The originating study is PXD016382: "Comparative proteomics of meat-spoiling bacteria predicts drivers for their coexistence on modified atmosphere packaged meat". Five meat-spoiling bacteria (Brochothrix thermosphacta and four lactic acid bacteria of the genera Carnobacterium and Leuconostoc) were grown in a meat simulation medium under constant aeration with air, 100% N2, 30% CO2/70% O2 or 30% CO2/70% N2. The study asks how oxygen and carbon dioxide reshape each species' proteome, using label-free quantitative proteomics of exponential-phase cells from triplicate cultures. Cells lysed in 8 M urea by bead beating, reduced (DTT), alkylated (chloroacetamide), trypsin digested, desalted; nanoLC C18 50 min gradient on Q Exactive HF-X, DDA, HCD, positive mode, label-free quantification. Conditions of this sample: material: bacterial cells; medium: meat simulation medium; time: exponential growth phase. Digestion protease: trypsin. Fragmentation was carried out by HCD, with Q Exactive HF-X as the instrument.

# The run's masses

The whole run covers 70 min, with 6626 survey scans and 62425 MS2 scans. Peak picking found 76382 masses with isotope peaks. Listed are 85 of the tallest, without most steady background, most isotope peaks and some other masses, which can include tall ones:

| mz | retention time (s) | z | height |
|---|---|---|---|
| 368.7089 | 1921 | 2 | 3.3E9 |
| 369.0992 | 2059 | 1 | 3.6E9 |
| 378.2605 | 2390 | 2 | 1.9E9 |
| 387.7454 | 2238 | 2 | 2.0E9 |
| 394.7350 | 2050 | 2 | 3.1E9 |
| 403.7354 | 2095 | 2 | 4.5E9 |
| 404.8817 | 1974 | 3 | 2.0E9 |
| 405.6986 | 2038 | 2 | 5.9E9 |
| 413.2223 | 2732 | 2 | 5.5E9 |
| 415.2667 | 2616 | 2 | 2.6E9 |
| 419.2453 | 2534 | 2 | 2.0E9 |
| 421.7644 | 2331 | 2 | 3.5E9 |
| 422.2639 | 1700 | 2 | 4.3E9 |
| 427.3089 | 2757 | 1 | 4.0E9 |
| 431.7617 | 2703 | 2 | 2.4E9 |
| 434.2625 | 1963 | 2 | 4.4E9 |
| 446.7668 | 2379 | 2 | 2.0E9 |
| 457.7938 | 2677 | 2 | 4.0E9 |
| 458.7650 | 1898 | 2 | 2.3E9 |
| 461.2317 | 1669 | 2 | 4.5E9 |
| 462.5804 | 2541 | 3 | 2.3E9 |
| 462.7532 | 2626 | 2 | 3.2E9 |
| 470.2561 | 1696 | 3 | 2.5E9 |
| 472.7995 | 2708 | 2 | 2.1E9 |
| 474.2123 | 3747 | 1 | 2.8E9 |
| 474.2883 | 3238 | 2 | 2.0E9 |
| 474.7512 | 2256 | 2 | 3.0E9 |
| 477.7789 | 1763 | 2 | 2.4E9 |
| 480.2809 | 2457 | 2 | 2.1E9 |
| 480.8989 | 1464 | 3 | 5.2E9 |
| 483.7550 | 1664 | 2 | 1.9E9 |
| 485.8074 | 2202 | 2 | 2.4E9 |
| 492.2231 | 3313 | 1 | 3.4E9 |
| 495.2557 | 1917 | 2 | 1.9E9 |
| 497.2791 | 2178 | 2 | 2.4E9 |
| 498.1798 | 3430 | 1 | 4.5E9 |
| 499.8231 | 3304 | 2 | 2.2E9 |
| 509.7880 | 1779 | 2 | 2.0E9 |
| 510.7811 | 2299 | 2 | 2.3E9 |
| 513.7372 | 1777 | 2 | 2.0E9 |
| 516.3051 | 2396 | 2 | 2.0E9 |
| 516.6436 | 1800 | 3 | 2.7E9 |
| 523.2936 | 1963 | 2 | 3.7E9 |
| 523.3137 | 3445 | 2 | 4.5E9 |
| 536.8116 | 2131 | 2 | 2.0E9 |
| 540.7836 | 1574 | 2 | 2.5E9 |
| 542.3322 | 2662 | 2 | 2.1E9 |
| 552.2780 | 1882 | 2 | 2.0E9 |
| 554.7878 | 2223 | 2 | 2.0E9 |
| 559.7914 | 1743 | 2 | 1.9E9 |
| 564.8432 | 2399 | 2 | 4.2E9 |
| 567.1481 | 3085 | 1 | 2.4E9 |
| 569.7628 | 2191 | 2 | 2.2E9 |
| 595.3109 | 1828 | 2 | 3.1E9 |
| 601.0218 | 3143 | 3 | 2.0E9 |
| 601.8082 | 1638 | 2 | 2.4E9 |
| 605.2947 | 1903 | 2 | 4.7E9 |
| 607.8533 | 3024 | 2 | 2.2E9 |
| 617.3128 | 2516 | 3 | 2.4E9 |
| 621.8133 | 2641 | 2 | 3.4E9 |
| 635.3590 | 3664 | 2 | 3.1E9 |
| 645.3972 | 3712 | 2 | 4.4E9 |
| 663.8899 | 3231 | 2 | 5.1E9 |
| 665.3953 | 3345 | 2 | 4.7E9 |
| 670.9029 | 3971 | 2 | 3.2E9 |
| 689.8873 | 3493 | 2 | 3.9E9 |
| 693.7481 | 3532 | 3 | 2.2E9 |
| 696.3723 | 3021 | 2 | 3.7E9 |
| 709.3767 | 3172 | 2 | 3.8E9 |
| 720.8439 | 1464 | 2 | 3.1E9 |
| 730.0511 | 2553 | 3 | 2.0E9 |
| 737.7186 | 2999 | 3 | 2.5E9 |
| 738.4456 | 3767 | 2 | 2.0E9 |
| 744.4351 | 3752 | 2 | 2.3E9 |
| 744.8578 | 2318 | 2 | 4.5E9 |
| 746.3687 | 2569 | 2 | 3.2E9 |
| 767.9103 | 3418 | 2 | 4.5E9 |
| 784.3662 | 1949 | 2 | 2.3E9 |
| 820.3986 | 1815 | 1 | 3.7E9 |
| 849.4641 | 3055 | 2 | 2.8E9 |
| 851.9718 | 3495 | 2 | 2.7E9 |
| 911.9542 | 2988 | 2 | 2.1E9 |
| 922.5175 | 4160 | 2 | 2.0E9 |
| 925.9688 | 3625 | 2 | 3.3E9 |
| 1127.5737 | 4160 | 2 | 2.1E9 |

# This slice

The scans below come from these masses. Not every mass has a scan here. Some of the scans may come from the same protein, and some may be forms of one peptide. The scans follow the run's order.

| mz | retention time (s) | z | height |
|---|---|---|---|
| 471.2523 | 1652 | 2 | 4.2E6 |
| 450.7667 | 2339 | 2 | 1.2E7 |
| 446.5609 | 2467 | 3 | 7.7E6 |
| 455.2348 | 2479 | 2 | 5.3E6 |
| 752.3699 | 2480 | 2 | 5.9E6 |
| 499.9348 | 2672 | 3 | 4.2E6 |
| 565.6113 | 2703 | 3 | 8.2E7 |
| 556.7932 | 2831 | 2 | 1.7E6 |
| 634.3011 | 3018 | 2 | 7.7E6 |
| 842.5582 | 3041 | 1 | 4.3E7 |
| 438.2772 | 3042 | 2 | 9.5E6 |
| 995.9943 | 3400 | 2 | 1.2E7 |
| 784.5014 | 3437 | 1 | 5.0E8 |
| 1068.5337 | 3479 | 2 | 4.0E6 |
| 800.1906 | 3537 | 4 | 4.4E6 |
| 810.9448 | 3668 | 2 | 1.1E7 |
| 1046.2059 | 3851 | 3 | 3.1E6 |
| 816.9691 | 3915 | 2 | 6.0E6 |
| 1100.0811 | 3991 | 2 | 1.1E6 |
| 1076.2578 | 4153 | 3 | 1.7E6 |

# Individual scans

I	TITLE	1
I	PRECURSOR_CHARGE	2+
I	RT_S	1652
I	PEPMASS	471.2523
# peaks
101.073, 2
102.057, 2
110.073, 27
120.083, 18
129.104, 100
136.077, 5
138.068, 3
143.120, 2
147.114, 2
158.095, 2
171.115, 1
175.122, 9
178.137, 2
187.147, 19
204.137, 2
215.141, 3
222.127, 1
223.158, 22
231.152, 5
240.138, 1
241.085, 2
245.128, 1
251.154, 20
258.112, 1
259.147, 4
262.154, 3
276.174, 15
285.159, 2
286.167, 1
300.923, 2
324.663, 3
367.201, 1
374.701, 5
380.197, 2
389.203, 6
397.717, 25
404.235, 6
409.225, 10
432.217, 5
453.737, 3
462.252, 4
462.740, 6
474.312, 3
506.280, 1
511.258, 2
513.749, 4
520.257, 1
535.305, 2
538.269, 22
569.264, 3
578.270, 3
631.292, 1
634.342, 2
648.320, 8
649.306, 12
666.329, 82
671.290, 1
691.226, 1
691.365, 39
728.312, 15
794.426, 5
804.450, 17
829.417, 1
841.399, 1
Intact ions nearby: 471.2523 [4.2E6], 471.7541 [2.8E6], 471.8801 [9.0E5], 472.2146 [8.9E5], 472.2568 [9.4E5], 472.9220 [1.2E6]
Marked peaks:
175.122  y1 +R
262.154  y2 +S
409.225  y3 +F
538.269  y4 +E
666.329  y5 +Q
794.426  y6 +K
397.717  y6 2+
276.174  b2 +FK
404.235  b3 +Q
158.095  y1-NH3
245.128  y2-NH3
520.257  y4-H2O
648.320  y5-H2O
649.306  y5-NH3
324.663  y5-H2O 2+
389.203  y6-NH3 2+
259.147  b2-NH3
462.252  prec-H2O 2+
462.740  prec-NH3 2+
258.112  int. QE
101.073  imm(Q)
102.057  imm(E)
120.083  imm(F)
Suggested sequence: FKQEFSR (confidence 99%)
Protein: Cardiolipin synthase (cls, A0AAW9KB43)

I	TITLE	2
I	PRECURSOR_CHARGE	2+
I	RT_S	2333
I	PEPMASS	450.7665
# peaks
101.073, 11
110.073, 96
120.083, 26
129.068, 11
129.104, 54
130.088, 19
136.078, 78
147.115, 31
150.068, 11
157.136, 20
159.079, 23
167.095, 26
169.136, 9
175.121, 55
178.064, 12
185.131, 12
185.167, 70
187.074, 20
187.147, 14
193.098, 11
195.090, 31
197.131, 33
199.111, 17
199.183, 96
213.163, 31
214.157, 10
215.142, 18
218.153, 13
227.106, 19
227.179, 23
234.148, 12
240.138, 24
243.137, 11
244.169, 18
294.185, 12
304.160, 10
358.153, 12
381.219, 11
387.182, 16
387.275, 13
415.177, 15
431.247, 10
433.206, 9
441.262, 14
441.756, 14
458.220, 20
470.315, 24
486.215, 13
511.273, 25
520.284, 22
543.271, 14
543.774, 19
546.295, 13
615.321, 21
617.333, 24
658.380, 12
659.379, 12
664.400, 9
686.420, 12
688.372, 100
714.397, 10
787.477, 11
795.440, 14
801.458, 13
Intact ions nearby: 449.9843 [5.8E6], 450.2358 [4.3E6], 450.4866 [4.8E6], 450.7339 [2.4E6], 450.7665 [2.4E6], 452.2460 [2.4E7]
Marked peaks:
175.121  y1 +R
433.206  y3 +EE
546.295  y4 +L
617.333  y5 +A
688.372  y6 +A
801.458  y7 +L
213.163  b2 +VL
185.167  a2
Suggested sequence: VLAALEER (confidence 99%)
Protein: Cardiolipin synthase (cls, A0AAW9KB43)

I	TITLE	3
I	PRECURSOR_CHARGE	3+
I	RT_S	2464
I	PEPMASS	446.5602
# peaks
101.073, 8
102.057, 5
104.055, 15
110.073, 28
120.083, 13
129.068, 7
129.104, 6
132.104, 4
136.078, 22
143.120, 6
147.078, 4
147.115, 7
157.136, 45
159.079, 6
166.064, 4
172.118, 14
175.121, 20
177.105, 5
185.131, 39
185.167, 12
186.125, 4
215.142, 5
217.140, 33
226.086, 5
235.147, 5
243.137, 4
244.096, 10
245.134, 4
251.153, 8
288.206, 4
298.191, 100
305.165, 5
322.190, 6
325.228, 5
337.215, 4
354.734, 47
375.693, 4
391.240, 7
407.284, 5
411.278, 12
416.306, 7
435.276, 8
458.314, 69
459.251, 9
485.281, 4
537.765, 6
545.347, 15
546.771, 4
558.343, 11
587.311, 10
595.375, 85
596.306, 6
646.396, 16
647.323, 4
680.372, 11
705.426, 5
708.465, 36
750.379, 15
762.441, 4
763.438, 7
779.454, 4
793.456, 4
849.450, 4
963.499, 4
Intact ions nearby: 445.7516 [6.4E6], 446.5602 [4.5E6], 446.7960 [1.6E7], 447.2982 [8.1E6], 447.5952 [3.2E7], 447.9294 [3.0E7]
Marked peaks: none made
Suggested sequence: none found

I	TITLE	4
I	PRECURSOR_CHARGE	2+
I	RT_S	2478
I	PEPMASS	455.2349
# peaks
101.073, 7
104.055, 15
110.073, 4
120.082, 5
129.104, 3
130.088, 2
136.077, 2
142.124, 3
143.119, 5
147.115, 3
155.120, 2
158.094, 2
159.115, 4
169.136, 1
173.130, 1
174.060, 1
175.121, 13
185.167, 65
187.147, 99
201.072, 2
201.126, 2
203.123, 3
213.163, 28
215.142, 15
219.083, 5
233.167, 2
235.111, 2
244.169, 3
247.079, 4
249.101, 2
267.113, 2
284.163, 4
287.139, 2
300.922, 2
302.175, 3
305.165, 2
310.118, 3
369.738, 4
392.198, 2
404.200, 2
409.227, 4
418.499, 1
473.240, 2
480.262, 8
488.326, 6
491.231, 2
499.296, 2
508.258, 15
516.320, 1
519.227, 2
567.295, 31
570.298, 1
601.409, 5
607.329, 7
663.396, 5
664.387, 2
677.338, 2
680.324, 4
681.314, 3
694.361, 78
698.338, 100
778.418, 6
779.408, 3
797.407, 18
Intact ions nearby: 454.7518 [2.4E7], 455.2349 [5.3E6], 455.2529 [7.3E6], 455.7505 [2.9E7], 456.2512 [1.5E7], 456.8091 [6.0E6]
Marked peaks:
147.115  y1 +K
516.320  y4 +QQL
778.418  y6 +DF
247.079  b2 +MD
130.088  y1-NH3
499.296  y4-NH3
219.083  a2
104.055  imm(M)
120.082  imm(F)
Suggested sequence: MDFQQLK (confidence 90%)
Protein: Helix-turn-helix domain-containing protein (RAK27_12105, A0AAW9K7L0)

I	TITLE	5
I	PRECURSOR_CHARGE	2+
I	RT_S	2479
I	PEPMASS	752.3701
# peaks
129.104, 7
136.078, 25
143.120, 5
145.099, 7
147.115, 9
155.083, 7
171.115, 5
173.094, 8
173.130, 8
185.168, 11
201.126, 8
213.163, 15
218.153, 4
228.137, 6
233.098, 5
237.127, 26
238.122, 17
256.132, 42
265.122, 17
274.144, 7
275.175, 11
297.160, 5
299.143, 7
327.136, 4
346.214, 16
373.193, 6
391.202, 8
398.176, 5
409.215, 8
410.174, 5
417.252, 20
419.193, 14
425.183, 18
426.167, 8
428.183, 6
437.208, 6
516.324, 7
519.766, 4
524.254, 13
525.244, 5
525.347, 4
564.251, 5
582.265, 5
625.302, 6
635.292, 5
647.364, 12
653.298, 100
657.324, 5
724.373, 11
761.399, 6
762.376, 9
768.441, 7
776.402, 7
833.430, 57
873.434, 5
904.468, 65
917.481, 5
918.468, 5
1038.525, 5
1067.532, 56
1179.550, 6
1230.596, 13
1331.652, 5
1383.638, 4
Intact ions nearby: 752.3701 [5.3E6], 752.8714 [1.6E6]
Marked peaks:
147.115  y1 +K
218.153  y2 +A
275.175  y3 +G
346.214  y4 +A
417.252  y5 +A
516.324  y6 +V
647.364  y7 +M
776.402  y8 +E
833.430  y9 +G
904.468  y10 +A
1067.532  y11 +Y
1230.596  y12 +Y
1331.652  y13 +T
173.094  b2 +AT
274.144  b3 +T
437.208  b4 +Y
129.104  y1-H2O
201.126  y2-NH3
657.324  y13-H2O 2+
155.083  b2-H2O
256.132  b3-H2O
582.265  b5-H2O
653.298  b6-H2O
145.099  a2
409.215  a4
143.120  int. VA-CO
171.115  int. VA
237.127  int. TY-CO
265.122  int. TY
299.143  int. YY-CO
327.136  int. YY
373.193  int. MVAA
398.176  int. YYA
136.078  imm(Y)
Suggested sequence: ATTYYAGEMVAAGAK (confidence 99%)
Protein: Cardiolipin synthase (cls, A0AAW9KB43)

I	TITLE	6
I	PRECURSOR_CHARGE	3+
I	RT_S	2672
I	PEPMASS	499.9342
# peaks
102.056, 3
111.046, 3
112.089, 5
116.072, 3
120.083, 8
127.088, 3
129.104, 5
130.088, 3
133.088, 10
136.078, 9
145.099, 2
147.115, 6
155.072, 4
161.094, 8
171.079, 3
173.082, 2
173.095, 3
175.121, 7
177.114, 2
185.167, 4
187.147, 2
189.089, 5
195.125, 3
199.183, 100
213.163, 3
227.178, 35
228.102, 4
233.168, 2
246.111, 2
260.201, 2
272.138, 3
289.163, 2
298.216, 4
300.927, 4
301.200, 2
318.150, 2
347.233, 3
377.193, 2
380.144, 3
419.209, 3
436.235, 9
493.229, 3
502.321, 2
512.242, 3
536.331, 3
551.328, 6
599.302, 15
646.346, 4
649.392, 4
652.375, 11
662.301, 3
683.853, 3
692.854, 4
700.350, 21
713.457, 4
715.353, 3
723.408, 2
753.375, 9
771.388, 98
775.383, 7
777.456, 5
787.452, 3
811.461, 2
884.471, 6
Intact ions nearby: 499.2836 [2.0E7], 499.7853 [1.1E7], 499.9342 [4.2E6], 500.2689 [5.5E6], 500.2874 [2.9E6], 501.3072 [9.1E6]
Marked peaks:
147.115  y1 +K
260.201  y2 +L
347.233  y3 +S
551.328  y5 +GF
652.375  y6 +T
723.408  y7 +A
692.854  y12 2+
775.383  b6
129.104  y1-H2O
130.088  y1-NH3
683.853  y12-H2O 2+
102.056  imm(E)
112.089  imm(R-NH3)
120.083  imm(F)
Suggested sequence: IDRFNEATGFSLK (confidence 90%)
Protein: Helix-turn-helix domain-containing protein (RAK27_12105, A0AAW9K7L0)
Probably mixed in: LIATYFNR, 2+, precursor 499.28. Ions: y1 175.121, b2 227.178, y2 289.163, b3 298.216, y3 436.235, y4 599.302, y5 700.350, y6 771.388, y7 884.471

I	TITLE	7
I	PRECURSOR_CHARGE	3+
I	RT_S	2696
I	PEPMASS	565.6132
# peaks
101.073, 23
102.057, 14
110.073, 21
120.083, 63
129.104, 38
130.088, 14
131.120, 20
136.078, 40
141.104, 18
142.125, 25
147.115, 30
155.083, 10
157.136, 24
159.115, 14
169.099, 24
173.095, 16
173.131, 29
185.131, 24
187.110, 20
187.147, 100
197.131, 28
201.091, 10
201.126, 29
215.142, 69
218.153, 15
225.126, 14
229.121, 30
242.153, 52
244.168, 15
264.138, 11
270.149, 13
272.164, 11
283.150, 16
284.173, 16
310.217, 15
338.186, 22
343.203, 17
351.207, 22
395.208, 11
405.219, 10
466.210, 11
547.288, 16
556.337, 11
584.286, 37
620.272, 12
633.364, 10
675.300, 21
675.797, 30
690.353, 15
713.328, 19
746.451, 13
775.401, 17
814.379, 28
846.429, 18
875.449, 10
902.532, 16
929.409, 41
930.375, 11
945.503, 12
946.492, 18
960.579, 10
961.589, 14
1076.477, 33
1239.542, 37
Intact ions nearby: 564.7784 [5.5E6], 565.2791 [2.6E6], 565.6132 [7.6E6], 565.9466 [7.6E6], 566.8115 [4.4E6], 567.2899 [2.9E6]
Marked peaks: none made
Suggested sequence: no reliable match

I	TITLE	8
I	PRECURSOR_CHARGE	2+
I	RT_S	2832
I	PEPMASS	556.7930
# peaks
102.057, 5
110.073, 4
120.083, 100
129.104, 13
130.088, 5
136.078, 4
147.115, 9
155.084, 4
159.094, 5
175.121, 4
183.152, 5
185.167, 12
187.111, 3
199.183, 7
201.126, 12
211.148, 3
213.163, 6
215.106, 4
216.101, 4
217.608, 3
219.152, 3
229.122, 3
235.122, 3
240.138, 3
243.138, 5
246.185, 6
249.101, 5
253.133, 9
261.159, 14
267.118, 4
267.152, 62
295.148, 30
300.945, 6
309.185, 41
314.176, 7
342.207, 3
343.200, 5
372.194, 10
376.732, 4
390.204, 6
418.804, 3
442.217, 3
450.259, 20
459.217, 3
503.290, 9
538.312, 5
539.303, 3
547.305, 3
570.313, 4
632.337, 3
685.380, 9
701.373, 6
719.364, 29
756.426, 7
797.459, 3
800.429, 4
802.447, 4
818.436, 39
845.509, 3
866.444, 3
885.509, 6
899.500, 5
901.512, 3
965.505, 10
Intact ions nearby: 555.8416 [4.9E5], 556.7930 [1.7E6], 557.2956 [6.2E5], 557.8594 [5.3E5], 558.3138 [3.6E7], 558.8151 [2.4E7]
Marked peaks:
147.115  y1 +K
261.159  y2 +N
390.204  y3 +E
503.290  y4 +L
632.337  y5 +E
719.364  y6 +S
818.436  y7 +V
965.505  y8 +F
295.148  b2 +FF
129.104  y1-H2O
130.088  y1-NH3
372.194  y3-H2O
800.429  y7-H2O
267.152  a2
187.111  int. VS
243.138  int. EL
459.217  int. SELE
102.057  imm(E)
120.083  imm(F)
Suggested sequence: FFVSELENK (confidence 99%)
Protein: Bacterial mobilisation protein (MobC) (BN424_pb0004, A0A1Z5AXF1)

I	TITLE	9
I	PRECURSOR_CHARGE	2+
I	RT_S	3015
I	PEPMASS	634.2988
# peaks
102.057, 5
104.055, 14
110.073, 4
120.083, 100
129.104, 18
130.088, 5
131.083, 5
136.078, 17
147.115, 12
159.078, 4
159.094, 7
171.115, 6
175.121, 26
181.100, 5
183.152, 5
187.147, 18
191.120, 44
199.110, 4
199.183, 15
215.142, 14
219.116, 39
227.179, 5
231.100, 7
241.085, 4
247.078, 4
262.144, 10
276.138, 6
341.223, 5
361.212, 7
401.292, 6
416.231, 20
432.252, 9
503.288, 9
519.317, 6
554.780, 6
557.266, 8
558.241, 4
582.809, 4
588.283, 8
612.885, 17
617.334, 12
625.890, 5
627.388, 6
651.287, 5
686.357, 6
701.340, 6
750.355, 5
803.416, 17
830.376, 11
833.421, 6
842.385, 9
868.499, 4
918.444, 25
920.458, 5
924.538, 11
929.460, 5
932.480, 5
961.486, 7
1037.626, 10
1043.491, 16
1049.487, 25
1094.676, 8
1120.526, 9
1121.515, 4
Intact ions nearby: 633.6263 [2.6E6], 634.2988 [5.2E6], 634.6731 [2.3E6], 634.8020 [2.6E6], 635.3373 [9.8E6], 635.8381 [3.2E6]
Marked peaks:
147.115  y1 +K
262.144  y2 +D
361.212  y3 +V
432.252  y4 +A
503.288  y5 +A
617.334  y6 +N
803.416  y7 +W
918.444  y8 +D
1049.487  y9 +M
1120.526  y10 +A
219.116  b2 +FA
129.104  y1-H2O
130.088  y1-NH3
191.120  a2
171.115  int. AV
247.078  int. MD
104.055  imm(M)
120.083  imm(F)
159.094  imm(W)
Suggested sequence: FAMDWNAAVDK (confidence 99%)
Protein: Cardiolipin synthase (cls, A0AAW9KB43)

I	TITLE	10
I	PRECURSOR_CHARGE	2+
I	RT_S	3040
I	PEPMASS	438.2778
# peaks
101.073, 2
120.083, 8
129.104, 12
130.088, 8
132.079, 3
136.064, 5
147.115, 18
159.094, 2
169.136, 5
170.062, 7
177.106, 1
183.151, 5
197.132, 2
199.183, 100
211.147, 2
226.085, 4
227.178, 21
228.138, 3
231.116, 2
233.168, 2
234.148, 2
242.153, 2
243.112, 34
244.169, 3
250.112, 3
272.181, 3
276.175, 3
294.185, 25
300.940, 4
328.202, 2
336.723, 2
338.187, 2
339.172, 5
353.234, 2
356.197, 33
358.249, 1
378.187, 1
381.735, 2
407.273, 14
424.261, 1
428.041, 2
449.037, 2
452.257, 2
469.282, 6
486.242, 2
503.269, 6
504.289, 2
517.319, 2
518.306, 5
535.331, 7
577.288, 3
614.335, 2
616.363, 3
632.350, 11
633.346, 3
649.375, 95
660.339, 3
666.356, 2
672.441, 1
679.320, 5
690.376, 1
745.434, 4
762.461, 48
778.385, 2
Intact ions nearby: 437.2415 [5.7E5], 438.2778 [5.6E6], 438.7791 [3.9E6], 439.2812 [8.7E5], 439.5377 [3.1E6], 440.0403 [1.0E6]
Marked peaks:
147.115  y1 +K
294.185  y2 +F
407.273  y3 +L
535.331  y4 +Q
649.375  y5 +N
762.461  y6 +L
381.735  y6 2+
227.178  b2 +LL
469.282  b4 +NQ
129.104  y1-H2O
130.088  y1-NH3
276.175  y2-H2O
517.319  y4-H2O
518.306  y4-NH3
632.350  y5-NH3
745.434  y6-NH3
452.257  b4-NH3
199.183  a2
228.138  int. LN
242.153  int. QL
243.112  int. NQ
356.197  int. LNQ
503.269  int. NQLF
101.073  imm(Q)
120.083  imm(F)
Suggested sequence: LLNQLFK (confidence 99%)
Protein: Helix-turn-helix domain-containing protein (RAK27_12105, A0AAW9K7L0)

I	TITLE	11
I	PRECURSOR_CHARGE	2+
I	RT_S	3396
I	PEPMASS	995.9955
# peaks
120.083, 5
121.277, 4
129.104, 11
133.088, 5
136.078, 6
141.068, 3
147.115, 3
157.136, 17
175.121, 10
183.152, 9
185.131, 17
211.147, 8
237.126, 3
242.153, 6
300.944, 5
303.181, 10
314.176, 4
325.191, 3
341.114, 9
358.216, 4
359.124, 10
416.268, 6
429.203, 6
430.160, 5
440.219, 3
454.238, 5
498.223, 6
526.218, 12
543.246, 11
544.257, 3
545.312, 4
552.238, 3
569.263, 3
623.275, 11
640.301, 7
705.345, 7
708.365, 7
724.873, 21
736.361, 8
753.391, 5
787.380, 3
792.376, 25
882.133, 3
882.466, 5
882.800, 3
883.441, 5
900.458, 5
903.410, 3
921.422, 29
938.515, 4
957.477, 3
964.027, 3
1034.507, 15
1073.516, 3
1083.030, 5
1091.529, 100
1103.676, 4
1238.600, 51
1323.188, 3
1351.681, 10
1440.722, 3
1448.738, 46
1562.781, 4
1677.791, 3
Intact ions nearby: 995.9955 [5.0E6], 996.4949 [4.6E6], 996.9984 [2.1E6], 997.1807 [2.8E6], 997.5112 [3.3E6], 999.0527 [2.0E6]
Marked peaks:
175.121  y1 +R
303.181  y2 +Q
416.268  y3 +I
545.312  y4 +E
705.345  y5 +C(cam)
792.376  y6 +S
921.422  y7 +E
1034.507  y8 +L
1091.529  y9 +G
1238.600  y10 +F
1351.681  y11 +L
1448.738  y12 +P
724.873  y12 2+
1562.781  y13 +N
185.131  b2 +AI
314.176  b3 +E
429.203  b4 +D
543.246  b5 +N
640.301  b6 +P
753.391  b7 +L
900.458  b8 +F
957.477  b9 +G
903.410  y7-H2O
1073.516  y9-H2O
526.218  b5-NH3
623.275  b6-NH3
736.361  b7-NH3
157.136  a2
183.152  int. PL-CO
211.147  int. PL
242.153  int. IQ
325.191  int. NPL
341.114  int. EDN-H2O
358.216  int. PLF
359.124  int. EDN
440.219  int. DNPL
120.083  imm(F)
Suggested sequence: AIEDNPLFGLESC(cam)EIQR (confidence 99%)
Protein: Probable nicotinate-nucleotide adenylyltransferase (nadD, A0AAW9K2W1)

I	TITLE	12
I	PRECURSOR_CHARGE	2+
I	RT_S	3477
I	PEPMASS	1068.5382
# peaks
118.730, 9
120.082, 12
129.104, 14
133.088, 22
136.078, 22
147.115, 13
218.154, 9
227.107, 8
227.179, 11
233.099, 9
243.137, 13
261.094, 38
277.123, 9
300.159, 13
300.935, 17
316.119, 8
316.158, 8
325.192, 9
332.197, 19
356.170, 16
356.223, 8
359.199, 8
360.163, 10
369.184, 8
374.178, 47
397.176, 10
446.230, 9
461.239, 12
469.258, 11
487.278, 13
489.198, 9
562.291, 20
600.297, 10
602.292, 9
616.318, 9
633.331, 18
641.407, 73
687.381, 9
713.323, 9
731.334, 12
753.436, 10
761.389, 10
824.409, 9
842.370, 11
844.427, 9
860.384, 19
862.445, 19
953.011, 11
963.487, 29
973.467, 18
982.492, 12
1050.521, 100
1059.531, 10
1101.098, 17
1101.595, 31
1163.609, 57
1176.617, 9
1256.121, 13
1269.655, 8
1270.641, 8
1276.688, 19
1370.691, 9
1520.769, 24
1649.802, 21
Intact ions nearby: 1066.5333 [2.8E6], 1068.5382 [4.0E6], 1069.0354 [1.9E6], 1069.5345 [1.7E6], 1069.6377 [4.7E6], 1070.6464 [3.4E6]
Marked peaks:
147.115  y1 +K
218.154  y2 +A
332.197  y3 +N
461.239  y4 +E
562.291  y5 +T
633.331  y6 +A
761.389  y7 +Q
862.445  y8 +T
963.487  y9 +T
1050.521  y10 +S
1163.609  y11 +L
1276.688  y12 +L
1520.769  y14 +DE
1649.802  y15 +E
261.094  b2 +EM
374.178  b3 +L
616.318  b5 +LE
731.334  b6 +D
860.384  b7 +E
973.467  b8 +L
129.104  y1-H2O
844.427  y8-H2O
356.170  b3-H2O
469.258  b4-H2O
713.323  b6-H2O
842.370  b7-H2O
233.099  a2
1059.531  prec-H2O 2+
227.179  int. LL
243.137  int. LE
356.223  int. LLE
Suggested sequence: EMLLEDELLSTTQATENAK (confidence 99%)
Protein: Cardiolipin synthase (cls, A0AAW9KB43)
Probably mixed in: LPEFDYTSSLGTEFATAASK, 2+, precursor 1068.03. Ions: b5 602.292, y10 982.492, y13 1269.655, y14 1370.691

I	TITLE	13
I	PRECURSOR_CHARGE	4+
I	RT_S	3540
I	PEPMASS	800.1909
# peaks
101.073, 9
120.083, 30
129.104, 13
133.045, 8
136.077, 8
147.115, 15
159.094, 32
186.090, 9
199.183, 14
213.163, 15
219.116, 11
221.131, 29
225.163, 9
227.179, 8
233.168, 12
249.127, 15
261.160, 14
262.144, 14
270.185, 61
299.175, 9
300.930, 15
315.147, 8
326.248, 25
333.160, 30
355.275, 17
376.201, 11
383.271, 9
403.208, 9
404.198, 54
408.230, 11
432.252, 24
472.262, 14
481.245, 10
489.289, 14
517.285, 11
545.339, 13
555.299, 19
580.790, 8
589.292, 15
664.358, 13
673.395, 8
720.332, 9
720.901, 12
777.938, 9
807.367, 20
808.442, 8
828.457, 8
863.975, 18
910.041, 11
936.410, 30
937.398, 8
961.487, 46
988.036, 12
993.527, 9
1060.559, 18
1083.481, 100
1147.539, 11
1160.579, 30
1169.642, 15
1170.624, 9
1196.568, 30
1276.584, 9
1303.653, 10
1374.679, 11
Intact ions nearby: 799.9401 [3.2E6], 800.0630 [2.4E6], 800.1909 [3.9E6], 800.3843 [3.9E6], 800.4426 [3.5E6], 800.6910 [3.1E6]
Marked peaks:
147.115  y1 +K
262.144  y2 +D
432.252  y4 +GL
545.339  y5 +L
673.395  y6 +Q
961.487  y8 +C(cam)Q
481.245  y8 2+
1060.559  y9 +V
1303.653  y11 +DQ
1374.679  y12 +A
1169.642  y21 2+
270.185  b3 +VGI
383.271  b4 +I
1170.624  y10-H2O
129.104  a2
355.275  a4
299.175  int. QLG
326.248  int. LVI
101.073  imm(Q)
120.083  imm(F)
133.045  imm(C(cam))
Suggested sequence: VGIIGGTFNPPHIGHLVIADQVC(cam)QQLGLDK selected as M+1 (confidence 85%)
Protein: Probable nicotinate-nucleotide adenylyltransferase (nadD, A0AAW9K2W1)

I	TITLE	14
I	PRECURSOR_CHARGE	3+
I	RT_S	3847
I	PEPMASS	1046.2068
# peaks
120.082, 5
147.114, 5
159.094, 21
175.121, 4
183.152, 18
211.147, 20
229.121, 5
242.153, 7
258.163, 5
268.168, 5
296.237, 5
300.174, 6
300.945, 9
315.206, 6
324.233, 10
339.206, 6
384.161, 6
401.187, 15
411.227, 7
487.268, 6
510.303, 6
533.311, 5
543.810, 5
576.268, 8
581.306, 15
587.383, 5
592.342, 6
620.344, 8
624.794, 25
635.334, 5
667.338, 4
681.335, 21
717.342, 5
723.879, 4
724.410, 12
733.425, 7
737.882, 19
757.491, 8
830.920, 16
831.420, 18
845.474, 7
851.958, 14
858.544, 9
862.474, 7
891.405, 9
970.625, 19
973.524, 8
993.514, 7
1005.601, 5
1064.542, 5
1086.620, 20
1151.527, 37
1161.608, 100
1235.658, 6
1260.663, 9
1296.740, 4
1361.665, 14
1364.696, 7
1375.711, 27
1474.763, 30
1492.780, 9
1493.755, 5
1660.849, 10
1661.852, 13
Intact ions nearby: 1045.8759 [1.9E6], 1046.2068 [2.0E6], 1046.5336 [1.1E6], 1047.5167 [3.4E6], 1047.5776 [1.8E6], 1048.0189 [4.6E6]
Marked peaks:
175.121  y1 +R
533.311  y5
620.344  y6 +S
733.425  y7 +I
862.474  y8 +E
993.514  y9 +M
1064.542  y10 +A
1161.608  y11 +P
581.306  y11 2+
1260.663  y12 +V
1375.711  y13 +D
1474.763  y14 +V
1660.849  y15 +W
717.342  b6
891.405  b8 +SS
1151.527  b10 +PY
576.268  b10 2+
624.794  b11 2+ +P
1361.665  b12 +L
681.335  b12 2+
737.882  b13 2+ +I
830.920  b14 2+ +W
183.152  int. PL-CO
211.147  int. PL
268.168  int. VPA
300.174  int. IW
324.233  int. PLI
401.187  int. WVD
411.227  int. VDVP
724.410  int. PLIWVD
159.094  imm(W)
831.420  b14 2+ isotope
1661.852  y15 isotope
Suggested sequence: RPNYADSSPYPLIWVDVPAMEISSTGLR selected as M+2 (confidence 99%)
Protein: Probable nicotinate-nucleotide adenylyltransferase (nadD, A0AAW9K2W1)

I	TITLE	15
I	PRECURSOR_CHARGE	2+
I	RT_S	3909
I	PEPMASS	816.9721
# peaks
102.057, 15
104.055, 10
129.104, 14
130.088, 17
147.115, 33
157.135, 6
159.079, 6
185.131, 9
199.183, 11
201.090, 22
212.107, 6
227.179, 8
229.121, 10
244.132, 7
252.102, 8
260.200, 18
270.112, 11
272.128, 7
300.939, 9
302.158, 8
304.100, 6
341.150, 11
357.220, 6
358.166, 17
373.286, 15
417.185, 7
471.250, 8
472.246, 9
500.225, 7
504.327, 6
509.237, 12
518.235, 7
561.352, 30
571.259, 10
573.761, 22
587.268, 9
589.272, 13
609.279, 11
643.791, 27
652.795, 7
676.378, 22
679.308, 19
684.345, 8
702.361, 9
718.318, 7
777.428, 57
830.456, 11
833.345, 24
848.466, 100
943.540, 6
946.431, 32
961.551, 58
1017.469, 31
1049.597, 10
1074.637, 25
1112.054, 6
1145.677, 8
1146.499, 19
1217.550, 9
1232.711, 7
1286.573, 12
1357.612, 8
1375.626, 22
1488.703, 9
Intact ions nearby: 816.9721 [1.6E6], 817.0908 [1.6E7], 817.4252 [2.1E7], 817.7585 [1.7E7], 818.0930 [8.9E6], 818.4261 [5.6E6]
Marked peaks:
147.115  y1 +K
1049.597  y9
229.121  b2 +ID
358.166  b3 +E
471.250  b4 +L
129.104  y1-H2O
130.088  y1-NH3
102.057  imm(E)
104.055  imm(M)
Suggested sequence: IDELIQMVQFVAVK (confidence 65%)
Protein: Probable nicotinate-nucleotide adenylyltransferase (nadD, A0AAW9K2W1), if the peptide is right

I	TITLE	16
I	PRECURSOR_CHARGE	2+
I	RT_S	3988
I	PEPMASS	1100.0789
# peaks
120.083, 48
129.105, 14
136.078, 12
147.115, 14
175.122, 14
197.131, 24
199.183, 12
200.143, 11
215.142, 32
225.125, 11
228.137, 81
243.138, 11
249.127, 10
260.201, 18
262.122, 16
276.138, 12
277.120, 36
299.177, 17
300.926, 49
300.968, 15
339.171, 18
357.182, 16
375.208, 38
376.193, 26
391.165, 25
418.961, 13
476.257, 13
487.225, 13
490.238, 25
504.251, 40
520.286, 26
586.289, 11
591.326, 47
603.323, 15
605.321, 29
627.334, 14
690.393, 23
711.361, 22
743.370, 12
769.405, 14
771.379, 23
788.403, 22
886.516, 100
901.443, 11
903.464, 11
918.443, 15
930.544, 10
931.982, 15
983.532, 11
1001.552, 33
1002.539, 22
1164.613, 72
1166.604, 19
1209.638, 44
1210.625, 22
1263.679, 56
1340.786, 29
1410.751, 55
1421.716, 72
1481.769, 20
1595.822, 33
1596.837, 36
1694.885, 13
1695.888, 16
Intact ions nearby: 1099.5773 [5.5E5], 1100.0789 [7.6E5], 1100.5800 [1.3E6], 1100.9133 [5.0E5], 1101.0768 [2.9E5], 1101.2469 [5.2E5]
Marked peaks:
147.115  y1 +K
260.201  y2 +L
520.286  y4 +ME
591.326  y5 +A
690.393  y6 +V
886.516  y8 +PV
1001.552  y9 +D
1164.613  y10 +Y
1263.679  y11 +V
1410.751  y12 +F
1481.769  y13 +A
1595.822  y14 +N
1694.885  y15 +V
228.137  b2 +LN
375.208  b3 +F
504.251  b4 +E
603.323  b5 +V
788.403  b7 +NA
129.105  y1-H2O
983.532  y9-H2O
903.464  y16-H2O 2+
487.225  b4-NH3
586.289  b5-NH3
771.379  b7-NH3
918.443  b8-NH3
200.143  a2
476.257  a4
197.131  int. PV
215.142  int. EL-CO
225.125  int. EL-H2O
243.138  int. EL
249.127  int. FE-CO
262.122  int. NF
277.120  int. FE
376.193  int. FEV
391.165  int. NFE
490.238  int. NFEV
120.083  imm(F)
136.078  imm(Y)
1596.837  y14 isotope
1695.888  y15 isotope
Suggested sequence: LNFEVNAFVYDPVVAMELK selected as M+1 (confidence 99%)
Protein: Cardiolipin synthase (cls, A0AAW9KB43)

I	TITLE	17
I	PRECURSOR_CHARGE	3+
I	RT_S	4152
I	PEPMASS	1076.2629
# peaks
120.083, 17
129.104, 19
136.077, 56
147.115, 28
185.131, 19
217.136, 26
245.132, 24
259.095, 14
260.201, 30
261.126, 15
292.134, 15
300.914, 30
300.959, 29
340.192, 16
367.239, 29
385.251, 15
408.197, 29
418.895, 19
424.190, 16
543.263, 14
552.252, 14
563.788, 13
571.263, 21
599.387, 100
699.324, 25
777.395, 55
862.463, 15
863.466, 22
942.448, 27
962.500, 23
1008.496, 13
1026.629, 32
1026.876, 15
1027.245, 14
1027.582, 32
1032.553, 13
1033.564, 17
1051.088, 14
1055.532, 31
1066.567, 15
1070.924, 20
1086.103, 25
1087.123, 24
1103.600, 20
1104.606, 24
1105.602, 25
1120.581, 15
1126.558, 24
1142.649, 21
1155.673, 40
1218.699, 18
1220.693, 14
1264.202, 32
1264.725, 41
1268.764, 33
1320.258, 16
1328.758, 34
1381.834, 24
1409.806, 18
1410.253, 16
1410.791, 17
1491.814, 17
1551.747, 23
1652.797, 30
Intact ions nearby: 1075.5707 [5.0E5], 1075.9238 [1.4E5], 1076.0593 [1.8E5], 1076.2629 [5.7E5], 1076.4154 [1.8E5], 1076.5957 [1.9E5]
Marked peaks: none made
Suggested sequence: none found

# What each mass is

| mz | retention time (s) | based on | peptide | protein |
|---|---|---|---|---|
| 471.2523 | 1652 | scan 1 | FKQEFSR | cls |
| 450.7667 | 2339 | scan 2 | VLAALEER | cls |
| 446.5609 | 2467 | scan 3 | unknown | - |
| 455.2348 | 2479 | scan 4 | MDFQQLK | Helix-turn-helix domain-containing protein (A0AAW9K7L0) |
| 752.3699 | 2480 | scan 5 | ATTYYAGEMVAAGAK | cls |
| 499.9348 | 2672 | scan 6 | IDRFNEATGFSLK | Helix-turn-helix domain-containing protein (A0AAW9K7L0) |
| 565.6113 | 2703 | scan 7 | unknown | - |
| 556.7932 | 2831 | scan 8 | FFVSELENK | Bacterial mobilisation protein (MobC) (A0A1Z5AXF1) |
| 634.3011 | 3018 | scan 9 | FAMDWNAAVDK | cls |
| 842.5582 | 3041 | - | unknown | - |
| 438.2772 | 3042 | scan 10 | LLNQLFK | Helix-turn-helix domain-containing protein (A0AAW9K7L0) |
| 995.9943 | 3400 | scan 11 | AIEDNPLFGLESC(cam)EIQR | nadD |
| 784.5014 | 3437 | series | probably a PEG-type polymer or detergent, one of a series with steps of C2H4O | - |
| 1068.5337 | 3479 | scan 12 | EMLLEDELLSTTQATENAK | cls |
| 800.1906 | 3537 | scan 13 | VGIIGGTFNPPHIGHLVIADQVC(cam)QQLGLDK selected as M+1 | nadD |
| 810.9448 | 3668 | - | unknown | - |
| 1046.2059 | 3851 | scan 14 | RPNYADSSPYPLIWVDVPAMEISSTGLR selected as M+2 | nadD |
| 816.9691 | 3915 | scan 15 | IDELIQMVQFVAVK (uncertain) | nadD, if the peptide is right |
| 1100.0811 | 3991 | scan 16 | LNFEVNAFVYDPVVAMELK selected as M+1 | cls |
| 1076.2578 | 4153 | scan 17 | unknown | - |

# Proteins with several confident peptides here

- Scans 1, 2, 5, 9, 12 and 16: 6 peptides of Cardiolipin synthase (cls, A0AAW9KB43). These scans cover residues 83-101, 161-168, 273-283, 376-390, 425-443 and 470-476 of its 482 residues.
- Scans 4, 6 and 10: 3 peptides of Helix-turn-helix domain-containing protein (RAK27_12105, A0AAW9K7L0). These scans cover residues 1-7, 49-55 and 263-275 of its 288 residues.
- Scans 11, 13 and 14: 3 peptides of Probable nicotinate-nucleotide adenylyltransferase (nadD, A0AAW9K2W1). These scans cover residues 24-53, 83-99 and 153-180 of its 210 residues. Scan 15 may belong here too.